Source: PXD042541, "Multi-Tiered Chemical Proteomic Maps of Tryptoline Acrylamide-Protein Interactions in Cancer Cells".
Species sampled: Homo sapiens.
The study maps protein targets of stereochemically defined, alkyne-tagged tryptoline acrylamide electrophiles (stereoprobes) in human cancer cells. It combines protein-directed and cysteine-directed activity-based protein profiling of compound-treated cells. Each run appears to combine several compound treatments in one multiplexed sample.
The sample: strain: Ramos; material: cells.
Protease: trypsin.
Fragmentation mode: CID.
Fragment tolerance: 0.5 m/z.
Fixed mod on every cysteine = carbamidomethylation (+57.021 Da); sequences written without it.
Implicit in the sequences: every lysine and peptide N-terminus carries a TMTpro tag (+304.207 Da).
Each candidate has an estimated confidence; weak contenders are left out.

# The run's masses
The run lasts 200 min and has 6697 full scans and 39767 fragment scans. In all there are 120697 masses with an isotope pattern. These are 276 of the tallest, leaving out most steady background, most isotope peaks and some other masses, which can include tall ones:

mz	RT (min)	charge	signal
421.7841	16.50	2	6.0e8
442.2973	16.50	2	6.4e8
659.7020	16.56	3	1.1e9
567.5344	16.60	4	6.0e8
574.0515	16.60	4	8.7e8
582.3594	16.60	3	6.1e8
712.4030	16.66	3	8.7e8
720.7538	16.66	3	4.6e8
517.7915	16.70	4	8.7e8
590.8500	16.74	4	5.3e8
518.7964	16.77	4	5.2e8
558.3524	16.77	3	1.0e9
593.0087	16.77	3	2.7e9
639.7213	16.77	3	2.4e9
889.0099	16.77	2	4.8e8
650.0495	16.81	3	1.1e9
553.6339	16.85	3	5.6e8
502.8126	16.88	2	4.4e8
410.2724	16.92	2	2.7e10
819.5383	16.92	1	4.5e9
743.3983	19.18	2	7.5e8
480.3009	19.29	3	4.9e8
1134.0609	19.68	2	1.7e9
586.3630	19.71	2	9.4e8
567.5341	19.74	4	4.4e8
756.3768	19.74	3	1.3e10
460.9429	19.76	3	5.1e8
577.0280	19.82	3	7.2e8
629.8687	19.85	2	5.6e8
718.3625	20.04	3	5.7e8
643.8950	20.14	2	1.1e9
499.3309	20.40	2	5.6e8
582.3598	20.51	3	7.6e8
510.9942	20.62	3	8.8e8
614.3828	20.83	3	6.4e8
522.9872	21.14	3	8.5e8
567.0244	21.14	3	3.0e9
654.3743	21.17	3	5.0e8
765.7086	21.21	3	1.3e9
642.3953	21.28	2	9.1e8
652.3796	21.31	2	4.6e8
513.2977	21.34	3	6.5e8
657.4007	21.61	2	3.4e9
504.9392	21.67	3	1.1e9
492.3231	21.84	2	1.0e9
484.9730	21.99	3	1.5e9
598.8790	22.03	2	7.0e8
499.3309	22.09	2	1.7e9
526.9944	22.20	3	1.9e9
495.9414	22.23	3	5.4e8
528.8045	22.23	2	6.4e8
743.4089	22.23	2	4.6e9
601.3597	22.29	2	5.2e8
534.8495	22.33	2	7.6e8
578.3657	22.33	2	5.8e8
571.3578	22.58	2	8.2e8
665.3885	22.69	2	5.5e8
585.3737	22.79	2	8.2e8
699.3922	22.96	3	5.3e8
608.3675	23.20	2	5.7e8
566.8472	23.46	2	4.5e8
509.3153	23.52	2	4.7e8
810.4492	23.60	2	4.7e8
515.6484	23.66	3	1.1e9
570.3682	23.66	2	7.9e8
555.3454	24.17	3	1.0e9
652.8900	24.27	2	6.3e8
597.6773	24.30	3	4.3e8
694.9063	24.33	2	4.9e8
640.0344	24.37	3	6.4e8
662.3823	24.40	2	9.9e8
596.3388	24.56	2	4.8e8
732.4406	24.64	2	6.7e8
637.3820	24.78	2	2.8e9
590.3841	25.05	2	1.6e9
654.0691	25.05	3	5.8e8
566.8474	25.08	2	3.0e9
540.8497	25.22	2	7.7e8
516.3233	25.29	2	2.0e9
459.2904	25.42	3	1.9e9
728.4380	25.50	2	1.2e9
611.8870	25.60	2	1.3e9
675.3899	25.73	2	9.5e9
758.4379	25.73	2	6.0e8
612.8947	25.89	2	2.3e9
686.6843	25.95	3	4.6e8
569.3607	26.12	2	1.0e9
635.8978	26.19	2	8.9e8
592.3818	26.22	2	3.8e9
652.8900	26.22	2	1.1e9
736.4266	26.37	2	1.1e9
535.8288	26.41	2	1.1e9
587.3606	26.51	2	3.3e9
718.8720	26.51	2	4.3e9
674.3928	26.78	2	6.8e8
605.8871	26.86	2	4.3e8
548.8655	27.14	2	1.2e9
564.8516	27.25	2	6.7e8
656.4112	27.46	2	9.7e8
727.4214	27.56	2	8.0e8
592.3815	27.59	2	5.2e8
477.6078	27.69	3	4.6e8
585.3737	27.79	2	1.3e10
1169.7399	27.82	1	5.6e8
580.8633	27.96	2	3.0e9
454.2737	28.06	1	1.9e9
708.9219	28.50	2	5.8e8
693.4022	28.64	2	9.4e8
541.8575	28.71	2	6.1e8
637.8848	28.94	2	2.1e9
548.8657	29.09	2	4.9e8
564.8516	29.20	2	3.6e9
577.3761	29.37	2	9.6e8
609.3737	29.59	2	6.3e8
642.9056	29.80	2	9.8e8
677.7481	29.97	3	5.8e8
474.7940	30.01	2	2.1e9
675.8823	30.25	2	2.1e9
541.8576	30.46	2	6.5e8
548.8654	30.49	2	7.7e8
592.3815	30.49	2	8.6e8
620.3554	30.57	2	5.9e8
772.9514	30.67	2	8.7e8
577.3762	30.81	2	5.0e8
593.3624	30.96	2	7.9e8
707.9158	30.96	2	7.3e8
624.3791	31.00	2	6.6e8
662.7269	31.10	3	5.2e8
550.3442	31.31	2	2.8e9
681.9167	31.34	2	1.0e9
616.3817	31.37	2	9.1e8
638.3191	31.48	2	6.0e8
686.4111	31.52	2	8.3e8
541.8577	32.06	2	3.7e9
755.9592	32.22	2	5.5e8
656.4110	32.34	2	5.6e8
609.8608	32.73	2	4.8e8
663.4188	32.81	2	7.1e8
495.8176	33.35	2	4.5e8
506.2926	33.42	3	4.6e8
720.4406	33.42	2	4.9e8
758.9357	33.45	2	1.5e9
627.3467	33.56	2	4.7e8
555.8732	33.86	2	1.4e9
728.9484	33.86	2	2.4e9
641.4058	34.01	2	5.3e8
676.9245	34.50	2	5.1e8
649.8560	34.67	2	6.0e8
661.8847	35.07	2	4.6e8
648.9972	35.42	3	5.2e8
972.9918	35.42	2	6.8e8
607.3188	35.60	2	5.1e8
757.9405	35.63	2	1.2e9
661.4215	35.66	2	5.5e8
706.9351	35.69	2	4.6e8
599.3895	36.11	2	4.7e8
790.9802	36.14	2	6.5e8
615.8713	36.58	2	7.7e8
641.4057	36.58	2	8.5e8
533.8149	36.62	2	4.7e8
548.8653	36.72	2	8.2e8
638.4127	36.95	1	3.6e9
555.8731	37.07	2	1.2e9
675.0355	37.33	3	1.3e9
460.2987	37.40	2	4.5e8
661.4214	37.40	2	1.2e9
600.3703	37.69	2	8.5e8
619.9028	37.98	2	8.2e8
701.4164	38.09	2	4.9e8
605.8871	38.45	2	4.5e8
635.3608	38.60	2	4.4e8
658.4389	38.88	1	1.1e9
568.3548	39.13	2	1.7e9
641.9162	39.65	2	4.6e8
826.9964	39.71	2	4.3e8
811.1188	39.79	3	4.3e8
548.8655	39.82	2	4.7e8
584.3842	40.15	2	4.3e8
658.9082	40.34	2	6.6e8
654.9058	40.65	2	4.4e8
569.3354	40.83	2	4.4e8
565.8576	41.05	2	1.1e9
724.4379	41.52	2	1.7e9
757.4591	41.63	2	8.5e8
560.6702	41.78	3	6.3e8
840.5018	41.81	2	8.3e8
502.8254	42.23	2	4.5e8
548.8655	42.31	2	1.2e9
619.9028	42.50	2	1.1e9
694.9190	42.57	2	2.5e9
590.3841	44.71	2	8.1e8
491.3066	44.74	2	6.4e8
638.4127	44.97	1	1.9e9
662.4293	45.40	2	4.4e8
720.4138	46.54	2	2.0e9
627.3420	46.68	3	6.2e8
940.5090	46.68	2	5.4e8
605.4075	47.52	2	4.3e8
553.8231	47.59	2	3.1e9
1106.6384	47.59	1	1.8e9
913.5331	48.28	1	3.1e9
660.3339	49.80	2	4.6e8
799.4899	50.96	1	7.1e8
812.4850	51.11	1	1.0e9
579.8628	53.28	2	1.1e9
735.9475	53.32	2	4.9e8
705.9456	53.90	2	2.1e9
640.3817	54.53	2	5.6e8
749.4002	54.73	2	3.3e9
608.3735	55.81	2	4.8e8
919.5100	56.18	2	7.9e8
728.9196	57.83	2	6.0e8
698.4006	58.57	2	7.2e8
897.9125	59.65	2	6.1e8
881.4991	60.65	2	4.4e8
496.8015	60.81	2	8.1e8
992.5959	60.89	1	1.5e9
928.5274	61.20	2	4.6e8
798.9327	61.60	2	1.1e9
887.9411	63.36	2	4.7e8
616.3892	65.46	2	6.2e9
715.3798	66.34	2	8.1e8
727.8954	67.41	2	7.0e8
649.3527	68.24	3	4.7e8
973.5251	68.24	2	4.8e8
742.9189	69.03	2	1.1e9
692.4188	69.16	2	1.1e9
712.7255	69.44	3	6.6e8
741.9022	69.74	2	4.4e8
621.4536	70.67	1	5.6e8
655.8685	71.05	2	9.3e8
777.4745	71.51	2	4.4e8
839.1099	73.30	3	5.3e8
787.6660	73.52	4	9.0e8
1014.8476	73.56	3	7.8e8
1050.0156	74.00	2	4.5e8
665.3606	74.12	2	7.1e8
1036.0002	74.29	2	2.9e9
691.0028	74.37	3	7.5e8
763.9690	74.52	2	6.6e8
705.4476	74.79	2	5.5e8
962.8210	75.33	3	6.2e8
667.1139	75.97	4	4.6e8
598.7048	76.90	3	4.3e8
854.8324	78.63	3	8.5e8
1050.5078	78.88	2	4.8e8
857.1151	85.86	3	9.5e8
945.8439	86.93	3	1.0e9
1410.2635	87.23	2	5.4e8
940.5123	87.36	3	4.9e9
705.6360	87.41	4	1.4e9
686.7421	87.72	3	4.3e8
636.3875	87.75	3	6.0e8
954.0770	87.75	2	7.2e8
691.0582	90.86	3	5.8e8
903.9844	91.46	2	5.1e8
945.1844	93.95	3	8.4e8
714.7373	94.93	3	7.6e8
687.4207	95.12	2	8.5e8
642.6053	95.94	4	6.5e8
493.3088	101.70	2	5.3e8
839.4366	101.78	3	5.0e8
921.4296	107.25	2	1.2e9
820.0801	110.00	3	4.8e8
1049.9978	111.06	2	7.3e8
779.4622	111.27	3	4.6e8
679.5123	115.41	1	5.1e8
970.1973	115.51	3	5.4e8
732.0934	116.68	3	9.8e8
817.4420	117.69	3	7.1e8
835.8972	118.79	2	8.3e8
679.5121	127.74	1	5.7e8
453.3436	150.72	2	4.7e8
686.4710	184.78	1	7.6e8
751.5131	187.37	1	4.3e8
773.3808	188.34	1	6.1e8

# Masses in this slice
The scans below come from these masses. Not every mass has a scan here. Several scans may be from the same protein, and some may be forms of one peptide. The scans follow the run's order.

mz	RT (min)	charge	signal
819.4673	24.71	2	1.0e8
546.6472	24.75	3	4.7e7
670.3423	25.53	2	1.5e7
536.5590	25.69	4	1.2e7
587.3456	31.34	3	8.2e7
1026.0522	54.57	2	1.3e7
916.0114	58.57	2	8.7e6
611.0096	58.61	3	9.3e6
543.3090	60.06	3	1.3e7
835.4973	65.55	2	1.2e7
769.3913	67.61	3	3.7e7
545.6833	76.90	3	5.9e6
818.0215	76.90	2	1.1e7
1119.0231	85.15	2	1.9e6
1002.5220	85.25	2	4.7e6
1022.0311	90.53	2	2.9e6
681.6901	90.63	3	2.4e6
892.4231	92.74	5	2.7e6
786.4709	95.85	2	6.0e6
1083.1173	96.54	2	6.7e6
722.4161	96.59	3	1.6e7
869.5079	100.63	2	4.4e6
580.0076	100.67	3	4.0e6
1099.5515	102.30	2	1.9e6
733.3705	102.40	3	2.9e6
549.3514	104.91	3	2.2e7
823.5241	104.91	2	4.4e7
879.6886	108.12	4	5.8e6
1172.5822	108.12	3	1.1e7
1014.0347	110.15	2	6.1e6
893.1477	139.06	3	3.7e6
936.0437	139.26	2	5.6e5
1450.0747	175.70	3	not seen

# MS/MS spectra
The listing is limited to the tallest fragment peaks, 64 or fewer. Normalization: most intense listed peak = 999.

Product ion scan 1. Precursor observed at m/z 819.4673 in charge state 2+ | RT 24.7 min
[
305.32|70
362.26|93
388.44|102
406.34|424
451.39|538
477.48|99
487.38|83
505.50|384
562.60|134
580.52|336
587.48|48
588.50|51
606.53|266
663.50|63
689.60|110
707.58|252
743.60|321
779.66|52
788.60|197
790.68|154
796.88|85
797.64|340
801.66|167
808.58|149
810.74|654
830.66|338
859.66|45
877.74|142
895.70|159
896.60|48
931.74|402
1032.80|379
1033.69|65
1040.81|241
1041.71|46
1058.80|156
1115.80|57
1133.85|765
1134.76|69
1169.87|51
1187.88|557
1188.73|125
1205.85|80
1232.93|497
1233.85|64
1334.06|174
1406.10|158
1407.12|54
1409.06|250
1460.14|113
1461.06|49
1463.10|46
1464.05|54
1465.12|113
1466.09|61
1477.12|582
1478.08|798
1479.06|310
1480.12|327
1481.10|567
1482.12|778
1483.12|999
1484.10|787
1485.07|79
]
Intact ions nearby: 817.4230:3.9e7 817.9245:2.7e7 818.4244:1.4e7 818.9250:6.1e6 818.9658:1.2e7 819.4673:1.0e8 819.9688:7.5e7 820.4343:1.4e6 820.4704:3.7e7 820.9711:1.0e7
Candidate peptides: {"TVTTTSYEK": 0.99}
Assigned peaks:
ion	m/z
y1+	451.39
y2+	580.52
y3+	743.60
y4+	830.66
y5+	931.74
y6+	1032.80
y7+	1133.85
y8+	1232.93
b1+	406.34
b2+	505.50
b3+	606.53
b4+	707.58
b5+	808.58
b6+	895.70
b7+	1058.80
b8+	1187.88
y2-H2O+	562.60
y7-H2O+	1115.80
b2-H2O+	487.38
b3-H2O+	588.50
b4-H2O+	689.60
b5-H2O+	790.68
b6-H2O+	877.74
b7-H2O+	1040.81
b8-H2O+	1169.87
a2+	477.48
prec-H2O++	810.74
b6+ iso1	896.60
y6+ iso1	1033.69
b7-H2O+ iso1	1041.71
y7+ iso1	1134.76
b8+ iso1	1188.73
y8+ iso1	1233.85

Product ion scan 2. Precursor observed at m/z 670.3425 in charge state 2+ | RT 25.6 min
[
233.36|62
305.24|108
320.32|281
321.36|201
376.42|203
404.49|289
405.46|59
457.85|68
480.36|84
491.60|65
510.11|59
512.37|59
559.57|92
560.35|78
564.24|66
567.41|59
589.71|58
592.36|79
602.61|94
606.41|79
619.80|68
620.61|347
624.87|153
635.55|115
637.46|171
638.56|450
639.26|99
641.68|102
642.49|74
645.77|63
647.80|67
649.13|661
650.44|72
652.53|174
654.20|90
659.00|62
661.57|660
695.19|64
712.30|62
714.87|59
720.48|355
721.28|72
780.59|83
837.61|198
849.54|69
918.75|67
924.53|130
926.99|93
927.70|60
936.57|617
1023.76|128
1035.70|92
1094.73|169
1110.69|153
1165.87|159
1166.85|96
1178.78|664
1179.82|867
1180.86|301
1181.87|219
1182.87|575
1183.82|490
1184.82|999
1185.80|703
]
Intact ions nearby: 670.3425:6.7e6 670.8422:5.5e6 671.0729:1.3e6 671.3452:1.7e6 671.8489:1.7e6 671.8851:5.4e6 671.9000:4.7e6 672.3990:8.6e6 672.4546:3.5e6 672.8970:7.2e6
Candidate peptides: {"VSECGWAAR": 0.99}
Assigned peaks:
ion	m/z
y6+	720.48
y7+	849.54
y8+	936.57
b1+	404.49
b2+	491.60
b3+	620.61
b4+	780.59
b5+	837.61
b6+	1023.76
b7+	1094.73
b8+	1165.87
b3-H2O+	602.61
a1+	376.42
prec-H2O++	661.57
b1+ iso1	405.46
b8+ iso1	1166.85

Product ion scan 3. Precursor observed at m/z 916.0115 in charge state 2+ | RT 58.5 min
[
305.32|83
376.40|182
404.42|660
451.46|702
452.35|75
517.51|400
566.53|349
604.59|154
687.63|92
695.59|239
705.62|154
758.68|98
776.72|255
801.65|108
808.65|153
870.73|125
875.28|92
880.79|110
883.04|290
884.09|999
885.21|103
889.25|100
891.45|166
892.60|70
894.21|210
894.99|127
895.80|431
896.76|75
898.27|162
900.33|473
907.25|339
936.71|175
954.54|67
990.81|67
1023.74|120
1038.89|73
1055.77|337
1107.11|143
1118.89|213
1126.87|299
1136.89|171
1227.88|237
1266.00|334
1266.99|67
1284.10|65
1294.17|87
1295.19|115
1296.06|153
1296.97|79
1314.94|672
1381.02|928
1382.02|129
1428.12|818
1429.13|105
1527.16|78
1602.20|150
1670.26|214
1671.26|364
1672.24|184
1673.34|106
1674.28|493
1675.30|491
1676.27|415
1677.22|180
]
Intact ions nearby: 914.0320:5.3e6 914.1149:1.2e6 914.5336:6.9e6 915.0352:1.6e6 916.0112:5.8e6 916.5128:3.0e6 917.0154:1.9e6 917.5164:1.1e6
Candidate peptides: {"VISTACSLEDK": 0.99}
Assigned peaks:
ion	m/z
y1+	451.46
y2+	566.53
y3+	695.59
y4+	808.65
y5+	895.80
y6+	1055.77
y7+	1126.87
y8+	1227.88
y9+	1314.94
y10+	1428.12
b1+	404.42
b2+	517.51
b3+	604.59
b4+	705.62
b5+	776.72
b6+	936.71
b7+	1023.74
b8+	1136.89
b9+	1266.00
b10+	1381.02
y6-NH3+	1038.89
b4-H2O+	687.63
b5-H2O+	758.68
b8-H2O+	1118.89
a1+	376.40
prec-H2O++	907.25
y1+ iso1	452.35
y5+ iso1	896.76
b9+ iso1	1266.99
b10+ iso1	1382.02
y10+ iso1	1429.13

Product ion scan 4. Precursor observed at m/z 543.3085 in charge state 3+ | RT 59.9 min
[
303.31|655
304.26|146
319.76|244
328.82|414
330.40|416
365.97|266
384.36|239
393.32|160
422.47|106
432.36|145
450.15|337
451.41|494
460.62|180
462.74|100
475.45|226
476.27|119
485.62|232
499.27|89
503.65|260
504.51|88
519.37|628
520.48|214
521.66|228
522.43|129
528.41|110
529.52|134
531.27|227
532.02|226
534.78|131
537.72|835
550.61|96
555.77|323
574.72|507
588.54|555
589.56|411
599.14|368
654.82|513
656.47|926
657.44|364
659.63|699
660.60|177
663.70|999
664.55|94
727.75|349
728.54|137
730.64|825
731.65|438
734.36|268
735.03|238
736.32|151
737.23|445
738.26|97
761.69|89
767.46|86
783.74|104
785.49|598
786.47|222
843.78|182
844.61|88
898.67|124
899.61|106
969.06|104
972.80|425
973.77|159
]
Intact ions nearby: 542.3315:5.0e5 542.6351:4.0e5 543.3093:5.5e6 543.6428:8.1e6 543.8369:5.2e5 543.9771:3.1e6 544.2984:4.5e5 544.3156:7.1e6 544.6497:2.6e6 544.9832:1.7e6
Candidate peptides: {"GLLAALEHSEQR": 0.99}
Assigned peaks:
ion	m/z
y2+	303.31
y3+	432.36
y4+	519.37
y5+	656.47
y5++	328.82
y6+	785.49
y6++	393.32
y7+	898.67
y7++	450.15
y8++	485.62
b2+	475.45
b3+	588.54
b4+	659.63
b5+	730.64
b6+	843.78
b6++	422.47
b7+	972.80
b8++	555.77
b9++	599.14
b10++	663.70
b11++	727.75
prec-H2O+++	537.72
y4+ iso1	520.48
y5+ iso1	657.44
b4+ iso1	660.60
b5+ iso1	731.65
y6+ iso1	786.47
b6+ iso1	844.61
b7+ iso1	973.77

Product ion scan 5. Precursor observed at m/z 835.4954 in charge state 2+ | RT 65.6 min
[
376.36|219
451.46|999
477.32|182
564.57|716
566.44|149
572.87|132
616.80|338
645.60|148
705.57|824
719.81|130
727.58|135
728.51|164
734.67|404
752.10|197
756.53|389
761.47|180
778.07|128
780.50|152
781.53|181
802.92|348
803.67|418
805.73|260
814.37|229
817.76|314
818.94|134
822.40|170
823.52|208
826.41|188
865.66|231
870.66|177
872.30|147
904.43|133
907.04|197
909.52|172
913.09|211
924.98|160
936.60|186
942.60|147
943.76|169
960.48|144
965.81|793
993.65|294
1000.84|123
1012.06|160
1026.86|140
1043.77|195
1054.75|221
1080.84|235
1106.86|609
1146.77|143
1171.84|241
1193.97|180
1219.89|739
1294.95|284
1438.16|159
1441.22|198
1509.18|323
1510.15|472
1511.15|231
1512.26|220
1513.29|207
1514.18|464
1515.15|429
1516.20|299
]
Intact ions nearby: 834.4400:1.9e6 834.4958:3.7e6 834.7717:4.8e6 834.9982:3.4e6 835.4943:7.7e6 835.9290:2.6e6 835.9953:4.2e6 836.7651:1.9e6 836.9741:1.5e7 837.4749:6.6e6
Candidate peptides: {"ATIDCAGILK": 0.99}
Assigned peaks:
ion	m/z
y1+	451.46
y2+	564.57
y4+	734.67
y5+	805.73
y6+	965.81
y7+	1080.84
y8+	1193.97
y9+	1294.95
b1+	376.36
b4+	705.57
b5+	865.66
b6+	936.60
b7+	993.65
b8+	1106.86
b9+	1219.89

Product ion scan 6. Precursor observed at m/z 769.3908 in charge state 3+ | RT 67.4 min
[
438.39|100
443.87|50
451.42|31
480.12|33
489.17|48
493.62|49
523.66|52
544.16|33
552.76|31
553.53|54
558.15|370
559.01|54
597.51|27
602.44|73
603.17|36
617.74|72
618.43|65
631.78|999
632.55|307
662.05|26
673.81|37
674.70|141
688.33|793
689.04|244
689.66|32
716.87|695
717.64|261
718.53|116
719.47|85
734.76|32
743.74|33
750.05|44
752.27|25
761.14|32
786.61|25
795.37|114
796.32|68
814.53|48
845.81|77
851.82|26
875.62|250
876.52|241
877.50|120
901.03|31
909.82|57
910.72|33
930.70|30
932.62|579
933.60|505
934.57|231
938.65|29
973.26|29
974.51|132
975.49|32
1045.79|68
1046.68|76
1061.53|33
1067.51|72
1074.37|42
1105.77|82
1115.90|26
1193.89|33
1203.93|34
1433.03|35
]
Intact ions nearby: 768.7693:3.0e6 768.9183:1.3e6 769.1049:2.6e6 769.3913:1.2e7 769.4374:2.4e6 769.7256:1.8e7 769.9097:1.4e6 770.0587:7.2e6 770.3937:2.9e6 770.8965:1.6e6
Candidate peptides: {"HIYPAVEFLGPCEQGER": 0.99}
Assigned peaks:
ion	m/z
y5+	618.43
y7+	875.62
y7++	438.39
y8+	932.62
y9+	1045.79
y9++	523.66
y14++	795.37
b7++	558.15
b8++	631.78
b9++	688.33
b10++	716.87
b13++	909.82

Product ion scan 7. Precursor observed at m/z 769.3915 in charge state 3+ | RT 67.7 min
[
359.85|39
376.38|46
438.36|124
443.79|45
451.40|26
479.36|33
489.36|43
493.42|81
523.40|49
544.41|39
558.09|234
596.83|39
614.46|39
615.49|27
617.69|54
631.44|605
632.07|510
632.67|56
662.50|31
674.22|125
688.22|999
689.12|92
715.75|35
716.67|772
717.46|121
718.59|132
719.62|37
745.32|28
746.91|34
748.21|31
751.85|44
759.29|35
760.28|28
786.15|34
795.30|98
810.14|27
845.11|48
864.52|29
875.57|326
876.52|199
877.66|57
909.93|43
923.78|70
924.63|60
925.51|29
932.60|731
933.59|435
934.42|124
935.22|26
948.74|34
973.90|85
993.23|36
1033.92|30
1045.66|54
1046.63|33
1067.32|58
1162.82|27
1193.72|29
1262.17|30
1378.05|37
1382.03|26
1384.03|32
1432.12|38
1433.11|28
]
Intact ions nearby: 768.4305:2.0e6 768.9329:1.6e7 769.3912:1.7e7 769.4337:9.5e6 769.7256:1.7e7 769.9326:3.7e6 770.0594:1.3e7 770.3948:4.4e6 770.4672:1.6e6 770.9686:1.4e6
The same precursor as scan 6 and at about the same time. Shared peaks include scan 6's b9++, b10++, y7+, y7++, y8+, y9+, y9++ and y14++.
Candidate peptides: {"HIYPAVEFLGPCEQGER": 0.99}
Assigned peaks:
ion	m/z
y4+	489.36
y7+	875.57
y7++	438.36
y8+	932.60
y9+	1045.66
y9++	523.40
y14++	795.30
b3+	718.59
b6++	493.42
b7++	558.09
b8++	631.44
b9++	688.22
b10+	1432.12
b10++	716.67
b12++	845.11
b14++	973.90
b3+ iso1	719.62
y8+ iso1	933.59
y9+ iso1	1046.63
b10+ iso1	1433.11

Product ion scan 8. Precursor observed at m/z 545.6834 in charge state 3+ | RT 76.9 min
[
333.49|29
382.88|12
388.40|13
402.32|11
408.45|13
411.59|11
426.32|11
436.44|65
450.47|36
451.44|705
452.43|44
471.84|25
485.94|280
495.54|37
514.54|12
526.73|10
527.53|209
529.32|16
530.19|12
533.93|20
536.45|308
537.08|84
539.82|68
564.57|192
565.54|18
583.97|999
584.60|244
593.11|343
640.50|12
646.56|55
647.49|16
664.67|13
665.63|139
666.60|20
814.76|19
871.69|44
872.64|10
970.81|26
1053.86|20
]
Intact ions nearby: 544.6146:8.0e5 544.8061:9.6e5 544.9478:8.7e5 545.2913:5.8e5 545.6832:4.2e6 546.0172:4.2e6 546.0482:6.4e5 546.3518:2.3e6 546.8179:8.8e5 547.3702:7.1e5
Candidate peptides: {"EVLPAGVTIK": 0.99}
Assigned peaks:
ion	m/z
y1+	451.44
y2+	564.57
y3+	665.63
y3++	333.49
y7++	495.54
b3+	646.56
b6+	871.69
b6++	436.44
b7+	970.81
b7++	485.94
b8++	536.45
b9++	593.11
b8-H2O+	1053.86
b8-H2O++	527.53
b9-H2O++	583.97
prec-H2O+++	539.82
y1+ iso1	452.43
y2+ iso1	565.54
b3+ iso1	647.49
y3+ iso1	666.60
b6+ iso1	872.64

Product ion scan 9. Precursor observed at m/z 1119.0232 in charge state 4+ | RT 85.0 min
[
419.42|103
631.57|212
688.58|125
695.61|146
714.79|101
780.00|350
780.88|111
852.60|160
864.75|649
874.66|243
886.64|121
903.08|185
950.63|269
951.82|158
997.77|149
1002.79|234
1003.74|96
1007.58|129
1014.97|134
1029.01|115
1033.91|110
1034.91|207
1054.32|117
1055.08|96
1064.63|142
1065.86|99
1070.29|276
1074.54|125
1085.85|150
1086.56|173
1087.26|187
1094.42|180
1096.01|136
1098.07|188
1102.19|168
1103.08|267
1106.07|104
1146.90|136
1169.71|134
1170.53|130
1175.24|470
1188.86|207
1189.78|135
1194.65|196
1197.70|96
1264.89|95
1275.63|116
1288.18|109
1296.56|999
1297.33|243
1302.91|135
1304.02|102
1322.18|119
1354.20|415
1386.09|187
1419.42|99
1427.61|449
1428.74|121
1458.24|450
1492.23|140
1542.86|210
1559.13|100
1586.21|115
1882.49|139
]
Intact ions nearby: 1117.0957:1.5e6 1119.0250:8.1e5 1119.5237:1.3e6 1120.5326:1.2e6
Candidate peptides: {"NVLGWQDANSTEFDPTTSHPVVVDMPEHN(deam)PGQM(ox)GGTMR": 0.40, "NVLGWQDAN(deam)STEFDPTTSHPVVVDMPEHNPGQM(ox)GGTMR": 0.15, "NVLGWQDANSTEFDPTTSHPVVVDMPEHNPGQM(ox)GGTMR via the M+1 peak": 0.15, "NVLGWQ(deam)DANSTEFDPTTSHPVVVDMPEHNPGQM(ox)GGTMR": 0.05}
The 1 Da shift has two readings: isotope or deamidation.
Assigned peaks (top candidate):
ion	m/z
y9+	950.63
y13+	1428.74
y22++	1197.70
y24++	1296.56
y25++	1354.20
y26++	1427.61
y27++	1492.23
y28+++	1029.01
y30+++	1096.01
b1+	419.42
b3+	631.57
b4+	688.58
b5+	874.66
b6+	1002.79
b8+	1188.86
b9+	1302.91
y28++ or y14-NH3+	1542.86
y9+ iso1	951.82
b6+ iso1	1003.74
b8+ iso1	1189.78
b9+ iso1	1304.02

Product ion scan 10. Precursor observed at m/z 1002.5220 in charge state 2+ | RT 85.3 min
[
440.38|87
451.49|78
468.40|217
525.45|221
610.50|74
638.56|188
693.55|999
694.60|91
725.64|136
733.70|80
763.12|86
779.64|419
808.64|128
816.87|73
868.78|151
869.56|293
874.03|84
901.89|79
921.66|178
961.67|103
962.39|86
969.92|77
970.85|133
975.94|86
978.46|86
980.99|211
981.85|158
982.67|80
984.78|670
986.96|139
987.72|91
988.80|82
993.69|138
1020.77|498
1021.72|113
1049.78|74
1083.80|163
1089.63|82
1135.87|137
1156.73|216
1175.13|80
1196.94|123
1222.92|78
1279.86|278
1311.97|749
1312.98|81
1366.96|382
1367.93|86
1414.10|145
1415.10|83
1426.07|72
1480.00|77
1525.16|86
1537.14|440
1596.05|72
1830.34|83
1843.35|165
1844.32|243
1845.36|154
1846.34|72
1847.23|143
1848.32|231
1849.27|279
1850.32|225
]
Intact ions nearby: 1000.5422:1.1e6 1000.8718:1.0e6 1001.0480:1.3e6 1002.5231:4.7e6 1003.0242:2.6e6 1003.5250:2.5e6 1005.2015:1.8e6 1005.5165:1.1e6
Candidate peptides: {"YGLSGSDVLDNVAYAR": 0.99}
Assigned peaks:
ion	m/z
y6+	693.55
y7+	808.64
y8+	921.66
y9+	1020.77
y10+	1135.87
y11+	1222.92
y12+	1279.86
y13+	1366.96
y14+	1480.00
y15+	1537.14
b1+	468.40
b2+	525.45
b3+	638.56
b4+	725.64
b6+	869.56
b7+	984.78
b8+	1083.80
b9+	1196.94
b10+	1311.97
b11+	1426.07
b12+	1525.16
b13+	1596.05
b15+	1830.34
a1+	440.38
a3+	610.50
prec-H2O++	993.69
y6+ iso1	694.60
y9+ iso1	1021.72
b10+ iso1	1312.98
y13+ iso1	1367.93

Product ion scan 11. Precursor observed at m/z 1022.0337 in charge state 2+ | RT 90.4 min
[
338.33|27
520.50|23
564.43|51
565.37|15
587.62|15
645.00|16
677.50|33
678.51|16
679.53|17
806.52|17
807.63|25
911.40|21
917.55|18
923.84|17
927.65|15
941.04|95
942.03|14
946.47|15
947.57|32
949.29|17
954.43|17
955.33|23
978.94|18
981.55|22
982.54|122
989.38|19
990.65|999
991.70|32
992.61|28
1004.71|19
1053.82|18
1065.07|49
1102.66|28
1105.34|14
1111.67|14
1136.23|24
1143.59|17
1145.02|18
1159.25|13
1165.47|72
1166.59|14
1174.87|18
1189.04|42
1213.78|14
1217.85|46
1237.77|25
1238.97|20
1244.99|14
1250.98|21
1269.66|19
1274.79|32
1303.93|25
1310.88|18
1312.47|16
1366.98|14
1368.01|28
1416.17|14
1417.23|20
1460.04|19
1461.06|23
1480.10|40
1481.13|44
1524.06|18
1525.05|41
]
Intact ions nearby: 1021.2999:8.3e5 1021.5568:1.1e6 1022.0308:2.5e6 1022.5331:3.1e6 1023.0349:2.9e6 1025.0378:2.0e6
Candidate peptides: {"SQPNM(ox)LFVEIPEYR": 0.90}
Assigned peaks:
ion	m/z
y2+	338.33
y4+	564.43
y5+	677.50
y6+	806.52
b2+	520.50
b6+	991.70
b8+	1237.77
b10+	1480.10
y4+ iso1	565.37
y5+ iso1	678.51
b10+ iso1	1481.13

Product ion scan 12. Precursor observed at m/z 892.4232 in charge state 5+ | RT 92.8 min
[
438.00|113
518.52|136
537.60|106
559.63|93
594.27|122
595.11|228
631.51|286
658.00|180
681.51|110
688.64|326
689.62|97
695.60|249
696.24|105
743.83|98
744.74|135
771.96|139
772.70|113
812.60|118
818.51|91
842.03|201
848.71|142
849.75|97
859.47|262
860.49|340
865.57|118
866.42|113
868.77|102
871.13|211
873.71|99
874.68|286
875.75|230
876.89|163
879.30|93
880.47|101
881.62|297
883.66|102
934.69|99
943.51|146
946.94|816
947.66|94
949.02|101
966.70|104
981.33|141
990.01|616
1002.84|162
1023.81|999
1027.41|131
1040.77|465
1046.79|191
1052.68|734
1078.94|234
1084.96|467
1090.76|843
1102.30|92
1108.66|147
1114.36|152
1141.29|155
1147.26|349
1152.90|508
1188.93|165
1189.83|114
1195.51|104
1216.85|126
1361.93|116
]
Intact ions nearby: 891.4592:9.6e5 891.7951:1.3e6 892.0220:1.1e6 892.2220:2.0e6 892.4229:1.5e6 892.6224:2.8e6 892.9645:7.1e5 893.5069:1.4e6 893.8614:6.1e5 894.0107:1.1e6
Candidate peptides: {"NVLGWQDANSTEFDPTTSHPVVVDMPEHNPGQMGGTMR via the M+2 peak": 0.60}
Assigned peaks:
ion	m/z
y9+	934.69
y12++	658.00
y24+++	859.47
b2+	518.52
b3+	631.51
b4+	688.64
b5+	874.68
b6+	1002.84
b8+	1188.93
b16++	1040.77
b4+ iso1	689.62
b8+ iso1	1189.83

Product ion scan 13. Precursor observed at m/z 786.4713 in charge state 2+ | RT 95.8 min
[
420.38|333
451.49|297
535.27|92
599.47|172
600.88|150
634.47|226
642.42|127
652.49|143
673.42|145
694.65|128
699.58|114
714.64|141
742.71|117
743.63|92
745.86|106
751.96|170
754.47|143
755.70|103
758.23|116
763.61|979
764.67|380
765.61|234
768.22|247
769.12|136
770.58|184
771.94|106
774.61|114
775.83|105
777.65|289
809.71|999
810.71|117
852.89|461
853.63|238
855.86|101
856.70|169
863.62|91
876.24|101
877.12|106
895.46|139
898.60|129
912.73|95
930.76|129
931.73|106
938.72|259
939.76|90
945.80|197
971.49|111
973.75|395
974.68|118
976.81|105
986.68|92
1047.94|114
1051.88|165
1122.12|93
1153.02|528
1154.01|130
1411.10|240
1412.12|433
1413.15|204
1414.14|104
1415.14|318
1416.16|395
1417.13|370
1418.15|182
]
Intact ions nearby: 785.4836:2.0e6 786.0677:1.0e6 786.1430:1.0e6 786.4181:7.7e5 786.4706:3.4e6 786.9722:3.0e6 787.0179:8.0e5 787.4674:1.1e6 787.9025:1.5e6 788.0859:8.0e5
Candidate peptides: {"DTLEPLPTILR": 0.99}
Assigned peaks:
ion	m/z
y5+	599.47
y7+	809.71
y8+	938.72
y9+	1051.88
y10+	1153.02
b1+	420.38
b3+	634.47
b4+	763.61
b6+	973.75
y6-H2O+	694.65
prec-H2O++	777.65
b4+ iso1	764.67
y7+ iso1	810.71
y8+ iso1	939.76
b6+ iso1	974.68
y10+ iso1	1154.01

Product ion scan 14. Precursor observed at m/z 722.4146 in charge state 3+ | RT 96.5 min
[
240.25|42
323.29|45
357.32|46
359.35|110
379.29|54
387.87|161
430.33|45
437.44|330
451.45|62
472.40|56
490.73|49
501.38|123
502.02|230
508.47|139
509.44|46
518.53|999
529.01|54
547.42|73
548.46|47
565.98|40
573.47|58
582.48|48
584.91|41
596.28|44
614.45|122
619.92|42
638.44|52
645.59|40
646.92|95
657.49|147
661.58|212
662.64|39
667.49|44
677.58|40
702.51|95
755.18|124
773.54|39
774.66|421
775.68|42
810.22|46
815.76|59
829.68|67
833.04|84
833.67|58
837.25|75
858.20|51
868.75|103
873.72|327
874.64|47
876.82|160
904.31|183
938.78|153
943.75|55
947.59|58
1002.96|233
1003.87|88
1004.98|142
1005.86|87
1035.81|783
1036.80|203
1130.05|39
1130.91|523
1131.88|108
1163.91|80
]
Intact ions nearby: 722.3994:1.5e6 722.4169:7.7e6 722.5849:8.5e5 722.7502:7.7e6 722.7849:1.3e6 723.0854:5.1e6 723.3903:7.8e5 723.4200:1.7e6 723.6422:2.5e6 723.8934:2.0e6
Candidate peptides: {"DAGLLVEQPPLAGVAASPR": 0.99}
Assigned peaks:
ion	m/z
y3+	359.35
y4+	430.33
y5+	501.38
y7+	657.49
y11+	1035.81
y11++	518.53
y12+	1163.91
y13++	646.92
b4+	661.58
b5+	774.66
b5++	387.87
b6++	437.44
b7++	502.02
b8+	1130.91
b9++	614.45
b12++	755.18
b14++	833.04
b15++	868.75
b16++	904.31
b6+ or y18++	873.72
y10+ or b17-H2O++	938.78
b4+ iso1	662.64
b5+ iso1	775.68
y11+ iso1	1036.80
b8+ iso1	1131.88

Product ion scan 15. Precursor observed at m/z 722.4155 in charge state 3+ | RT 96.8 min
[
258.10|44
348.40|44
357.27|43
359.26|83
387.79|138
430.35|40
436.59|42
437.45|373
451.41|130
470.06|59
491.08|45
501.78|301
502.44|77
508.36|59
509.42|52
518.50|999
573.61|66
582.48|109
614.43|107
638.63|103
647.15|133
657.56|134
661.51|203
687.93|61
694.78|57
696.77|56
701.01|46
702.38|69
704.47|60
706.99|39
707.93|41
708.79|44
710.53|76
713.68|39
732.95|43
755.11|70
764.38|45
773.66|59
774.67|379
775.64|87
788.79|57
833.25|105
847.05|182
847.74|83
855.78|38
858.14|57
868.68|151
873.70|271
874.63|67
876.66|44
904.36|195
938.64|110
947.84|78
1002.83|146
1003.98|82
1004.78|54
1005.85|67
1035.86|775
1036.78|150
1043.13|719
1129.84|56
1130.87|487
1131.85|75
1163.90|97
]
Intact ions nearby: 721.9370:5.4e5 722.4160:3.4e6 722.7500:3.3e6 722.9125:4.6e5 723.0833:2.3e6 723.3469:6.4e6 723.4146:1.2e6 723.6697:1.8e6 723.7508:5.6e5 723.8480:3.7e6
The same precursor as scan 14 and at about the same time. Recurring here: scan 14's y3+, y4+, y5+, y7+, y11+, y11++, y12+ and y13++.
Candidate peptides: {"DAGLLVEQPPLAGVAASPR": 0.99}
Assigned peaks:
ion	m/z
y3+	359.26
y4+	430.35
y5+	501.78
y7+	657.56
y10+	938.64
y10++	470.06
y11+	1035.86
y11++	518.50
y12+	1163.90
y13++	647.15
y14++	696.77
b4+	661.51
b5+	774.67
b6++	437.45
b7+	1002.83
b8+	1130.87
b9++	614.43
b12++	755.11
b14++	833.25
b15++	868.68
b16++	904.36
b17++	947.84
b6-H2O+	855.78
y12++ or y6-H2O+	582.48
b6+ or y18++	873.70
b5+ iso1	775.64
b7+ iso1	1003.98
y11+ iso1	1036.78
b8+ iso1	1131.85

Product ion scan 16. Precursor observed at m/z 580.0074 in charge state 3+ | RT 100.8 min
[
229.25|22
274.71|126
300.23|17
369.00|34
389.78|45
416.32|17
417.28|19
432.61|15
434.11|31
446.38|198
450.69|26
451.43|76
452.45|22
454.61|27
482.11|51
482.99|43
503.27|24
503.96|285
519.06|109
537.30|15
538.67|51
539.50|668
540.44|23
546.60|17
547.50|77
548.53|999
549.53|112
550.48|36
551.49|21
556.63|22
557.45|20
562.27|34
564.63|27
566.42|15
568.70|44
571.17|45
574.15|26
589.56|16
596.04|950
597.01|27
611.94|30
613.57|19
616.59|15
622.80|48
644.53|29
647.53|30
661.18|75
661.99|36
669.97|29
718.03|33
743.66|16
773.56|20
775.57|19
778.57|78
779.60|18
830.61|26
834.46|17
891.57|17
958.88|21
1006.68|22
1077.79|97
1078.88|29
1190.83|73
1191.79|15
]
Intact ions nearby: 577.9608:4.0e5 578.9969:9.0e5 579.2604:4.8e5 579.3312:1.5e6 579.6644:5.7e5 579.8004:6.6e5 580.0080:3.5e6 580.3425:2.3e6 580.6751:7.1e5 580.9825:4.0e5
Candidate peptides: {"LNDMIDAIPK": 0.99}
Assigned peaks:
ion	m/z
y1+	451.43
y2+	548.53
y2++	274.71
y9++	661.18
b3+	647.53
b4+	778.57
b5++	446.38
b6+	1006.68
b6++	503.96
b7+	1077.79
b7++	539.50
b8+	1190.83
b8++	596.04
y5-NH3+	830.61
y1+ iso1	452.45
y2+ iso1	549.53
b4+ iso1	779.60
b7+ iso1	1078.88
b8+ iso1	1191.79

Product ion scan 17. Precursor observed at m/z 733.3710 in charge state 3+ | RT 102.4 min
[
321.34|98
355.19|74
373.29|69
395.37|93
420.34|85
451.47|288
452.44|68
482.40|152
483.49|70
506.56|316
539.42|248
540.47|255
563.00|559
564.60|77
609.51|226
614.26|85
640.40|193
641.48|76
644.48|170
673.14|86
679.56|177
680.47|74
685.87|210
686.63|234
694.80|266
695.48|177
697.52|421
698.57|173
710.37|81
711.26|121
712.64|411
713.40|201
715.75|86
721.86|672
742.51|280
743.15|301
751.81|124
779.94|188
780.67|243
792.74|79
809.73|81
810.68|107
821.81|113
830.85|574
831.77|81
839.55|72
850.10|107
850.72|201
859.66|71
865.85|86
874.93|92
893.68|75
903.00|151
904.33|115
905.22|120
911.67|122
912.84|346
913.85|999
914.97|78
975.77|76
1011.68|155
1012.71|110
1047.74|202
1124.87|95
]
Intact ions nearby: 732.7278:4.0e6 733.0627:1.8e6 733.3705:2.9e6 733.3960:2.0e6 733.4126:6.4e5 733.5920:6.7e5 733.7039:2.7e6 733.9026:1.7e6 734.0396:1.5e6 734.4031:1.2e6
Candidate peptides: {"AEDYEVLYTIGTGSYGR": 0.99}
Assigned peaks:
ion	m/z
y3+	395.37
y4+	482.40
y5+	539.42
y6+	640.40
y7+	697.52
y8+	810.68
y9+	911.67
b6+	1011.68
b6++	506.56
b7+	1124.87
b7++	563.00
b10++	751.81
b11++	779.94
b12++	830.85
y7-H2O+	679.56
b12-H2O++	821.81
b13-H2O++	850.10
y6+ iso1	641.48
y7+ iso1	698.57

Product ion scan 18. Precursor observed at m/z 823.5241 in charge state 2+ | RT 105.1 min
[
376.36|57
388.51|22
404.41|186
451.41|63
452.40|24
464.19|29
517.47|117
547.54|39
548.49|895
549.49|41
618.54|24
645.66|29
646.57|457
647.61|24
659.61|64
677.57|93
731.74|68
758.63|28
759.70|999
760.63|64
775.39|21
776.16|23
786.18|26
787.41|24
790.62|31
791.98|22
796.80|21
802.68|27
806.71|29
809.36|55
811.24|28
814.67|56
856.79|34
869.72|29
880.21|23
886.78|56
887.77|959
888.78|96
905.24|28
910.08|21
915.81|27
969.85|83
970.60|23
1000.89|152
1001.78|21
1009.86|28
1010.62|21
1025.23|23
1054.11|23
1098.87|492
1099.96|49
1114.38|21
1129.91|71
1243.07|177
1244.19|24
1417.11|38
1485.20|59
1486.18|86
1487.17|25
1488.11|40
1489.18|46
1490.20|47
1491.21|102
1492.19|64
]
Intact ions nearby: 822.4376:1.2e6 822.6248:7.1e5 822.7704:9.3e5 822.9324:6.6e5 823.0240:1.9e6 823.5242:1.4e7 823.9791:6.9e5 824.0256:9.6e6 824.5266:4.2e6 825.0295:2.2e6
Candidate peptides: {"VLEIPLEPK": 0.99}
Assigned peaks:
ion	m/z
y1+	451.41
y2+	548.49
y3+	677.57
y4+	790.62
y5+	887.77
y6+	1000.89
y7+	1129.91
y8+	1243.07
b1+	404.41
b2+	517.47
b3+	646.57
b4+	759.70
b5+	856.79
b6+	969.85
b7+	1098.87
y3-H2O+	659.61
y5-H2O+	869.72
a3+	618.54
prec-H2O++	814.67
y1+ iso1	452.40
y2+ iso1	549.49
b3+ iso1	647.61
b4+ iso1	760.63
y5+ iso1	888.78
y6+ iso1	1001.78
b7+ iso1	1099.96
y8+ iso1	1244.19

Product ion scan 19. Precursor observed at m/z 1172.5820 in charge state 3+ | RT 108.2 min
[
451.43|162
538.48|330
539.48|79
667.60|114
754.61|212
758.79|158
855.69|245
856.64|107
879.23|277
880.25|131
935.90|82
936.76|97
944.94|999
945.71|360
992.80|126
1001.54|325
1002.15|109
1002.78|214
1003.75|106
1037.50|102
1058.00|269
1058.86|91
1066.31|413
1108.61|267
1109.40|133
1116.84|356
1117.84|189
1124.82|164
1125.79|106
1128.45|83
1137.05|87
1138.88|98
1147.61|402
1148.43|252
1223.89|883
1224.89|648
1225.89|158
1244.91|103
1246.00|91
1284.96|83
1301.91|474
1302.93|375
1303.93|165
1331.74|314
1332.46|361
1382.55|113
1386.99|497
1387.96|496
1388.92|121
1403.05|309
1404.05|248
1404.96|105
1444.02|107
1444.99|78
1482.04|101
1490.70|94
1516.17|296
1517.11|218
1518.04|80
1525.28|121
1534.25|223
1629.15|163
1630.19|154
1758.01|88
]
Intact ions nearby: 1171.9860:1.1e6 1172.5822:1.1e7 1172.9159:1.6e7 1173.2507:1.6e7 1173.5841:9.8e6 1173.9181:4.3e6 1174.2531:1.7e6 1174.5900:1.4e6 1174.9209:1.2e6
Candidate peptides: {"QDTDSCLVYGGQQMILTGQNFTSESK": 0.99}
Assigned peaks:
ion	m/z
y1+	451.43
y2+	538.48
y3+	667.60
y4+	754.61
y5+	855.69
y7+	1116.84
y8+	1244.91
y9+	1301.91
y10+	1403.05
y11+	1516.17
y11++	758.79
y12+	1629.15
y16++	1037.50
b7+	1124.82
b8+	1223.89
b9+	1386.99
b10+	1444.02
b13++	879.23
b16++	1058.00
b18++	1137.05
y9-NH3+	1284.96
b14-H2O++ or y14-H2O++	935.90
y2+ iso1	539.48
y5+ iso1	856.64
y7+ iso1	1117.84
b7+ iso1	1125.79
b8+ iso1	1224.89
y8+ iso1	1246.00
y9+ iso1	1302.93
b9+ iso1	1387.96
y10+ iso1	1404.05
b10+ iso1	1444.99
y11+ iso1	1517.11
y12+ iso1	1630.19

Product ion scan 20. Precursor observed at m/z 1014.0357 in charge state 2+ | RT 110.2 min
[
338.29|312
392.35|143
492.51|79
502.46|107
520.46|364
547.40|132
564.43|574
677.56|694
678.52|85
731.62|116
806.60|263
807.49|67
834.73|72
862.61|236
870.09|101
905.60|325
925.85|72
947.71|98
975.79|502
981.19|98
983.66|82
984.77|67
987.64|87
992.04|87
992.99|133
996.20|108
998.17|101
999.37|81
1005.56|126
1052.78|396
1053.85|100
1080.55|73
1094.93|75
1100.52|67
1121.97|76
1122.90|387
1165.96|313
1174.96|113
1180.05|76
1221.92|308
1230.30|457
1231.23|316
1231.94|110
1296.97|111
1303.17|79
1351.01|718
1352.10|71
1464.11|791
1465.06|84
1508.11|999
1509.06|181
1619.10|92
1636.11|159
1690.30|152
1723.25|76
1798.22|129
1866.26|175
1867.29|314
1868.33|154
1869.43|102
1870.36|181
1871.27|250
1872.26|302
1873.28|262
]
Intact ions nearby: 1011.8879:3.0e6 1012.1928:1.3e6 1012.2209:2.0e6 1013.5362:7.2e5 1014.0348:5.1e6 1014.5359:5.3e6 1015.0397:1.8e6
Relative to scan 11, this peptide measures about 16.00 Da lighter. Recurring here: scan 11's b2+, y2+, y4+, y5+ and y6+. Shifted by that mass: scan 11's b6+ to 975.79, b8+ to 1221.92, b10+ to 1464.11.
Candidate peptides: {"SQPNMLFVEIPEYR": 0.99}
Assigned peaks:
ion	m/z
y2+	338.29
y4+	564.43
y5+	677.56
y6+	806.60
y7+	905.60
y8+	1052.78
y9+	1165.96
y10+	1296.97
y12+	1508.11
y13+	1636.11
b1+	392.35
b2+	520.46
b4+	731.62
b5+	862.61
b6+	975.79
b7+	1122.90
b8+	1221.92
b9+	1351.01
b10+	1464.11
b12+	1690.30
y4-NH3+	547.40
y13-NH3+	1619.10
b2-H2O+	502.46
a2+	492.51
a5+	834.73
a6+	947.71
a7+	1094.93
y5+ iso1	678.52
y6+ iso1	807.49
y8+ iso1	1053.85
b9+ iso1	1352.10
b10+ iso1	1465.06
y12+ iso1	1509.06

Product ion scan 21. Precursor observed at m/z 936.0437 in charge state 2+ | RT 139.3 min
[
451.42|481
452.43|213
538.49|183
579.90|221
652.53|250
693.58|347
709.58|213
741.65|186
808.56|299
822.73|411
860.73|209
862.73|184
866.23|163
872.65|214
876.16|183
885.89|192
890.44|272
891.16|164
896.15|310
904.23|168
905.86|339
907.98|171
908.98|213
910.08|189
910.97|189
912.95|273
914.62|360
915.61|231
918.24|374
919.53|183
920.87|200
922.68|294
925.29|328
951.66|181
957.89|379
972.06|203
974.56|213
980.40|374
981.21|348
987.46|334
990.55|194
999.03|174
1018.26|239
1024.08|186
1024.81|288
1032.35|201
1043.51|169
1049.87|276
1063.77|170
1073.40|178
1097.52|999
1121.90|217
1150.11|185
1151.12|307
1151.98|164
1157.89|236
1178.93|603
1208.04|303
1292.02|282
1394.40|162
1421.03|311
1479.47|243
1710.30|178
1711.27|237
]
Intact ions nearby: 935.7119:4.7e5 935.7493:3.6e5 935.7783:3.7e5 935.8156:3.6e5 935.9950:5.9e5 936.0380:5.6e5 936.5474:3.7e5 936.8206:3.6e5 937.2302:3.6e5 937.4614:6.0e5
Candidate peptides: {"FQELLQDLEK": 0.99}
Assigned peaks:
ion	m/z
y1+	451.42
y3+	693.58
y4+	808.56
y6+	1049.87
b3+	709.58
b4+	822.73
b6+	1063.77
b7+	1178.93
b9+	1421.03
y8+ or b8+	1292.02

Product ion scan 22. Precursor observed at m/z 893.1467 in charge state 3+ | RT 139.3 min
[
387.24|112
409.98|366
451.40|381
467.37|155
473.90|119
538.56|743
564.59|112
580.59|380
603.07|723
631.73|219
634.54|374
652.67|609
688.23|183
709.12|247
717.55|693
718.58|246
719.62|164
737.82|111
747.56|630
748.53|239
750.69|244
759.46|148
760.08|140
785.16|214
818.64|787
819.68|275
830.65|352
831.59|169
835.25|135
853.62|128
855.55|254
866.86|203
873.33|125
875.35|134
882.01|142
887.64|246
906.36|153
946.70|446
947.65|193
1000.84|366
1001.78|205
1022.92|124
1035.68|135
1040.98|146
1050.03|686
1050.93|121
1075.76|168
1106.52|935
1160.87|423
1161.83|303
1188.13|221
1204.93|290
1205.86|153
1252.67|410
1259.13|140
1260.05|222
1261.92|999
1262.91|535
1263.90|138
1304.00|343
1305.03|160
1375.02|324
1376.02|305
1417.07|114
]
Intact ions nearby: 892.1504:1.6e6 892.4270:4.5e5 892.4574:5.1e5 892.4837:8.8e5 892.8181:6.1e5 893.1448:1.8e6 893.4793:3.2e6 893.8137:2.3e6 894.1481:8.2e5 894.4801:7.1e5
Candidate peptides: {"TIDIAQEEVLTCLGIHLYER": 0.99}
Assigned peaks:
ion	m/z
y3+	467.37
y4+	580.59
y5+	717.55
y6+	830.65
y8+	1000.84
y9+	1160.87
y10+	1261.92
y10++	631.73
y11+	1375.02
y11++	688.23
y12++	737.82
y14++	866.86
y17++	1022.92
b3+	634.54
b5+	818.64
b6+	946.70
b7+	1075.76
b8+	1204.93
b9+	1304.00
b10+	1417.07
b10++	709.12
b16++	1050.03
b17++	1106.52
b18++	1188.13
b11-H2O++	750.69
b16-H2O++	1040.98
y5+ iso1	718.58
b5+ iso1	819.68
y6+ iso1	831.59
b6+ iso1	947.65
y8+ iso1	1001.78
y9+ iso1	1161.83
b8+ iso1	1205.86
y10+ iso1	1262.91
b9+ iso1	1305.03
y11+ iso1	1376.02

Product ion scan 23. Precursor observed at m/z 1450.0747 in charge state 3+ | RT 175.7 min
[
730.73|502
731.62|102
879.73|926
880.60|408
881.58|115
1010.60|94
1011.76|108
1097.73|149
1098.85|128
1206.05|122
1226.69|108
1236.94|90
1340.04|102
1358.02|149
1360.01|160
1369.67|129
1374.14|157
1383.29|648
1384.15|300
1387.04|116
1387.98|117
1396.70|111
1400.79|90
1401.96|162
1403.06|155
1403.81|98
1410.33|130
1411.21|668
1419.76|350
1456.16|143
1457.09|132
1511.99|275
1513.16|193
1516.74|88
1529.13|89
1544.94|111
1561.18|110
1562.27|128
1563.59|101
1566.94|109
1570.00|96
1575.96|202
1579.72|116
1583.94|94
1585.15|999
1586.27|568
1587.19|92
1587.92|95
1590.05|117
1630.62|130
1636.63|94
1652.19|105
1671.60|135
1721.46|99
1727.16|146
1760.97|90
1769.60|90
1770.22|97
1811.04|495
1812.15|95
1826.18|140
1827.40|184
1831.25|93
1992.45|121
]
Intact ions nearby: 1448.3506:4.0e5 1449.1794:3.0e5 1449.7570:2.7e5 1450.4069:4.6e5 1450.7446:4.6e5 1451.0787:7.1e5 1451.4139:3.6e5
Candidate peptides: {"QALIPVDEDGLEPQVCVIELGGTVGDIESMPFIEAFR": 0.90}
Assigned peaks:
ion	m/z
y7+	879.73
y8+	1010.60
y9+	1097.73
y10+	1226.69
y11+	1340.04
y13+	1511.99
y17+	1826.18
y29++	1590.05
b4+	730.73
b11+	1456.16
b12+	1585.15
b19++	1206.05
b27++	1562.27
b4+ iso1	731.62
y7+ iso1	880.60
y9+ iso1	1098.85
b11+ iso1	1457.09
y13+ iso1	1513.16
b12+ iso1	1586.27

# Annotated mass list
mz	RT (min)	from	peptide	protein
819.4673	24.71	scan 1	TVTTTSYEK	NFATC2
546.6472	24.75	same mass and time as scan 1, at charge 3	TVTTTSYEK	NFATC2
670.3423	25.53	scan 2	VSECGWAAR	GAK
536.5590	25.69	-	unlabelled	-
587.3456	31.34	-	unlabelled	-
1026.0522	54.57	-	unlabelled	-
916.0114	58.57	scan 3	VISTACSLEDK	CRYZL1
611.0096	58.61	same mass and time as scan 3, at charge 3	VISTACSLEDK	CRYZL1
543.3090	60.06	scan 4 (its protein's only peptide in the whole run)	GLLAALEHSEQR	RTEL1 (rests on one peptide)
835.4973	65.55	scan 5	ATIDCAGILK	NFATC2
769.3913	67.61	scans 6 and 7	HIYPAVEFLGPCEQGER	NFATC2
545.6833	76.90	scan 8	EVLPAGVTIK	NFATC2
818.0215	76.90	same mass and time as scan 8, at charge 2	EVLPAGVTIK	NFATC2
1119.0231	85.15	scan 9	NVLGWQDANSTEFDPTTSHPVVVDMPEHN(deam)PGQM(ox)GGTMR (only a guess)	CTPS1, if the peptide is right
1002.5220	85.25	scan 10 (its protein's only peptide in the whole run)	YGLSGSDVLDNVAYAR	RAD51 (rests on one peptide)
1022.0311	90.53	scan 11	SQPNM(ox)LFVEIPEYR	NFATC2
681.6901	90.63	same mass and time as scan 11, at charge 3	SQPNM(ox)LFVEIPEYR	NFATC2
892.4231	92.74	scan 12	NVLGWQDANSTEFDPTTSHPVVVDMPEHNPGQMGGTMR via the M+2 peak (uncertain)	CTPS1, if the peptide is right
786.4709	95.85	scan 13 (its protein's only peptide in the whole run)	DTLEPLPTILR	RASAL3 (rests on one peptide)
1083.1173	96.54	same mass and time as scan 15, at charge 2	DAGLLVEQPPLAGVAASPR	NFATC2
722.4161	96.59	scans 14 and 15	DAGLLVEQPPLAGVAASPR	NFATC2
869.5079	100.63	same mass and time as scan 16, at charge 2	LNDMIDAIPK	GGNBP2
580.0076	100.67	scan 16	LNDMIDAIPK	GGNBP2
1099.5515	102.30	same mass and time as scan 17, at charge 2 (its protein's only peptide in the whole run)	AEDYEVLYTIGTGSYGR	NEK2 (or a close relative) (rests on one peptide)
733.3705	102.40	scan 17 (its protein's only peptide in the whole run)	AEDYEVLYTIGTGSYGR	NEK2 (or a close relative) (rests on one peptide)
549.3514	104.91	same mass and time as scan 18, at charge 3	VLEIPLEPK	NFATC2
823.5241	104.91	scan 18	VLEIPLEPK	NFATC2
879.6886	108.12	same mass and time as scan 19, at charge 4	QDTDSCLVYGGQQMILTGQNFTSESK	NFATC2
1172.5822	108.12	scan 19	QDTDSCLVYGGQQMILTGQNFTSESK	NFATC2
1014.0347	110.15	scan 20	SQPNMLFVEIPEYR	NFATC2
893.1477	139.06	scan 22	TIDIAQEEVLTCLGIHLYER	GGNBP2
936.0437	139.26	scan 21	FQELLQDLEK	GADD45GIP1
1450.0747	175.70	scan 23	QALIPVDEDGLEPQVCVIELGGTVGDIESMPFIEAFR	CTPS1

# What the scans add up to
- Scans 1, 5, 6, 7, 8, 11, 14, 15, 18, 19 and 20: 8 peptides of Nuclear factor of activated T-cells, cytoplasmic 2 (NFATC2, Q13469). These scans cover residues 132-150, 344-360, 483-491, 498-506, 511-520, 583-608, 633-646 and 886-895 of its 925 residues.
- Scans 16 and 22: 2 peptides of Gametogenetin-binding protein 2 (GGNBP2, Q9H3C7). These scans cover residues 146-155 and 290-309 of its 697 residues.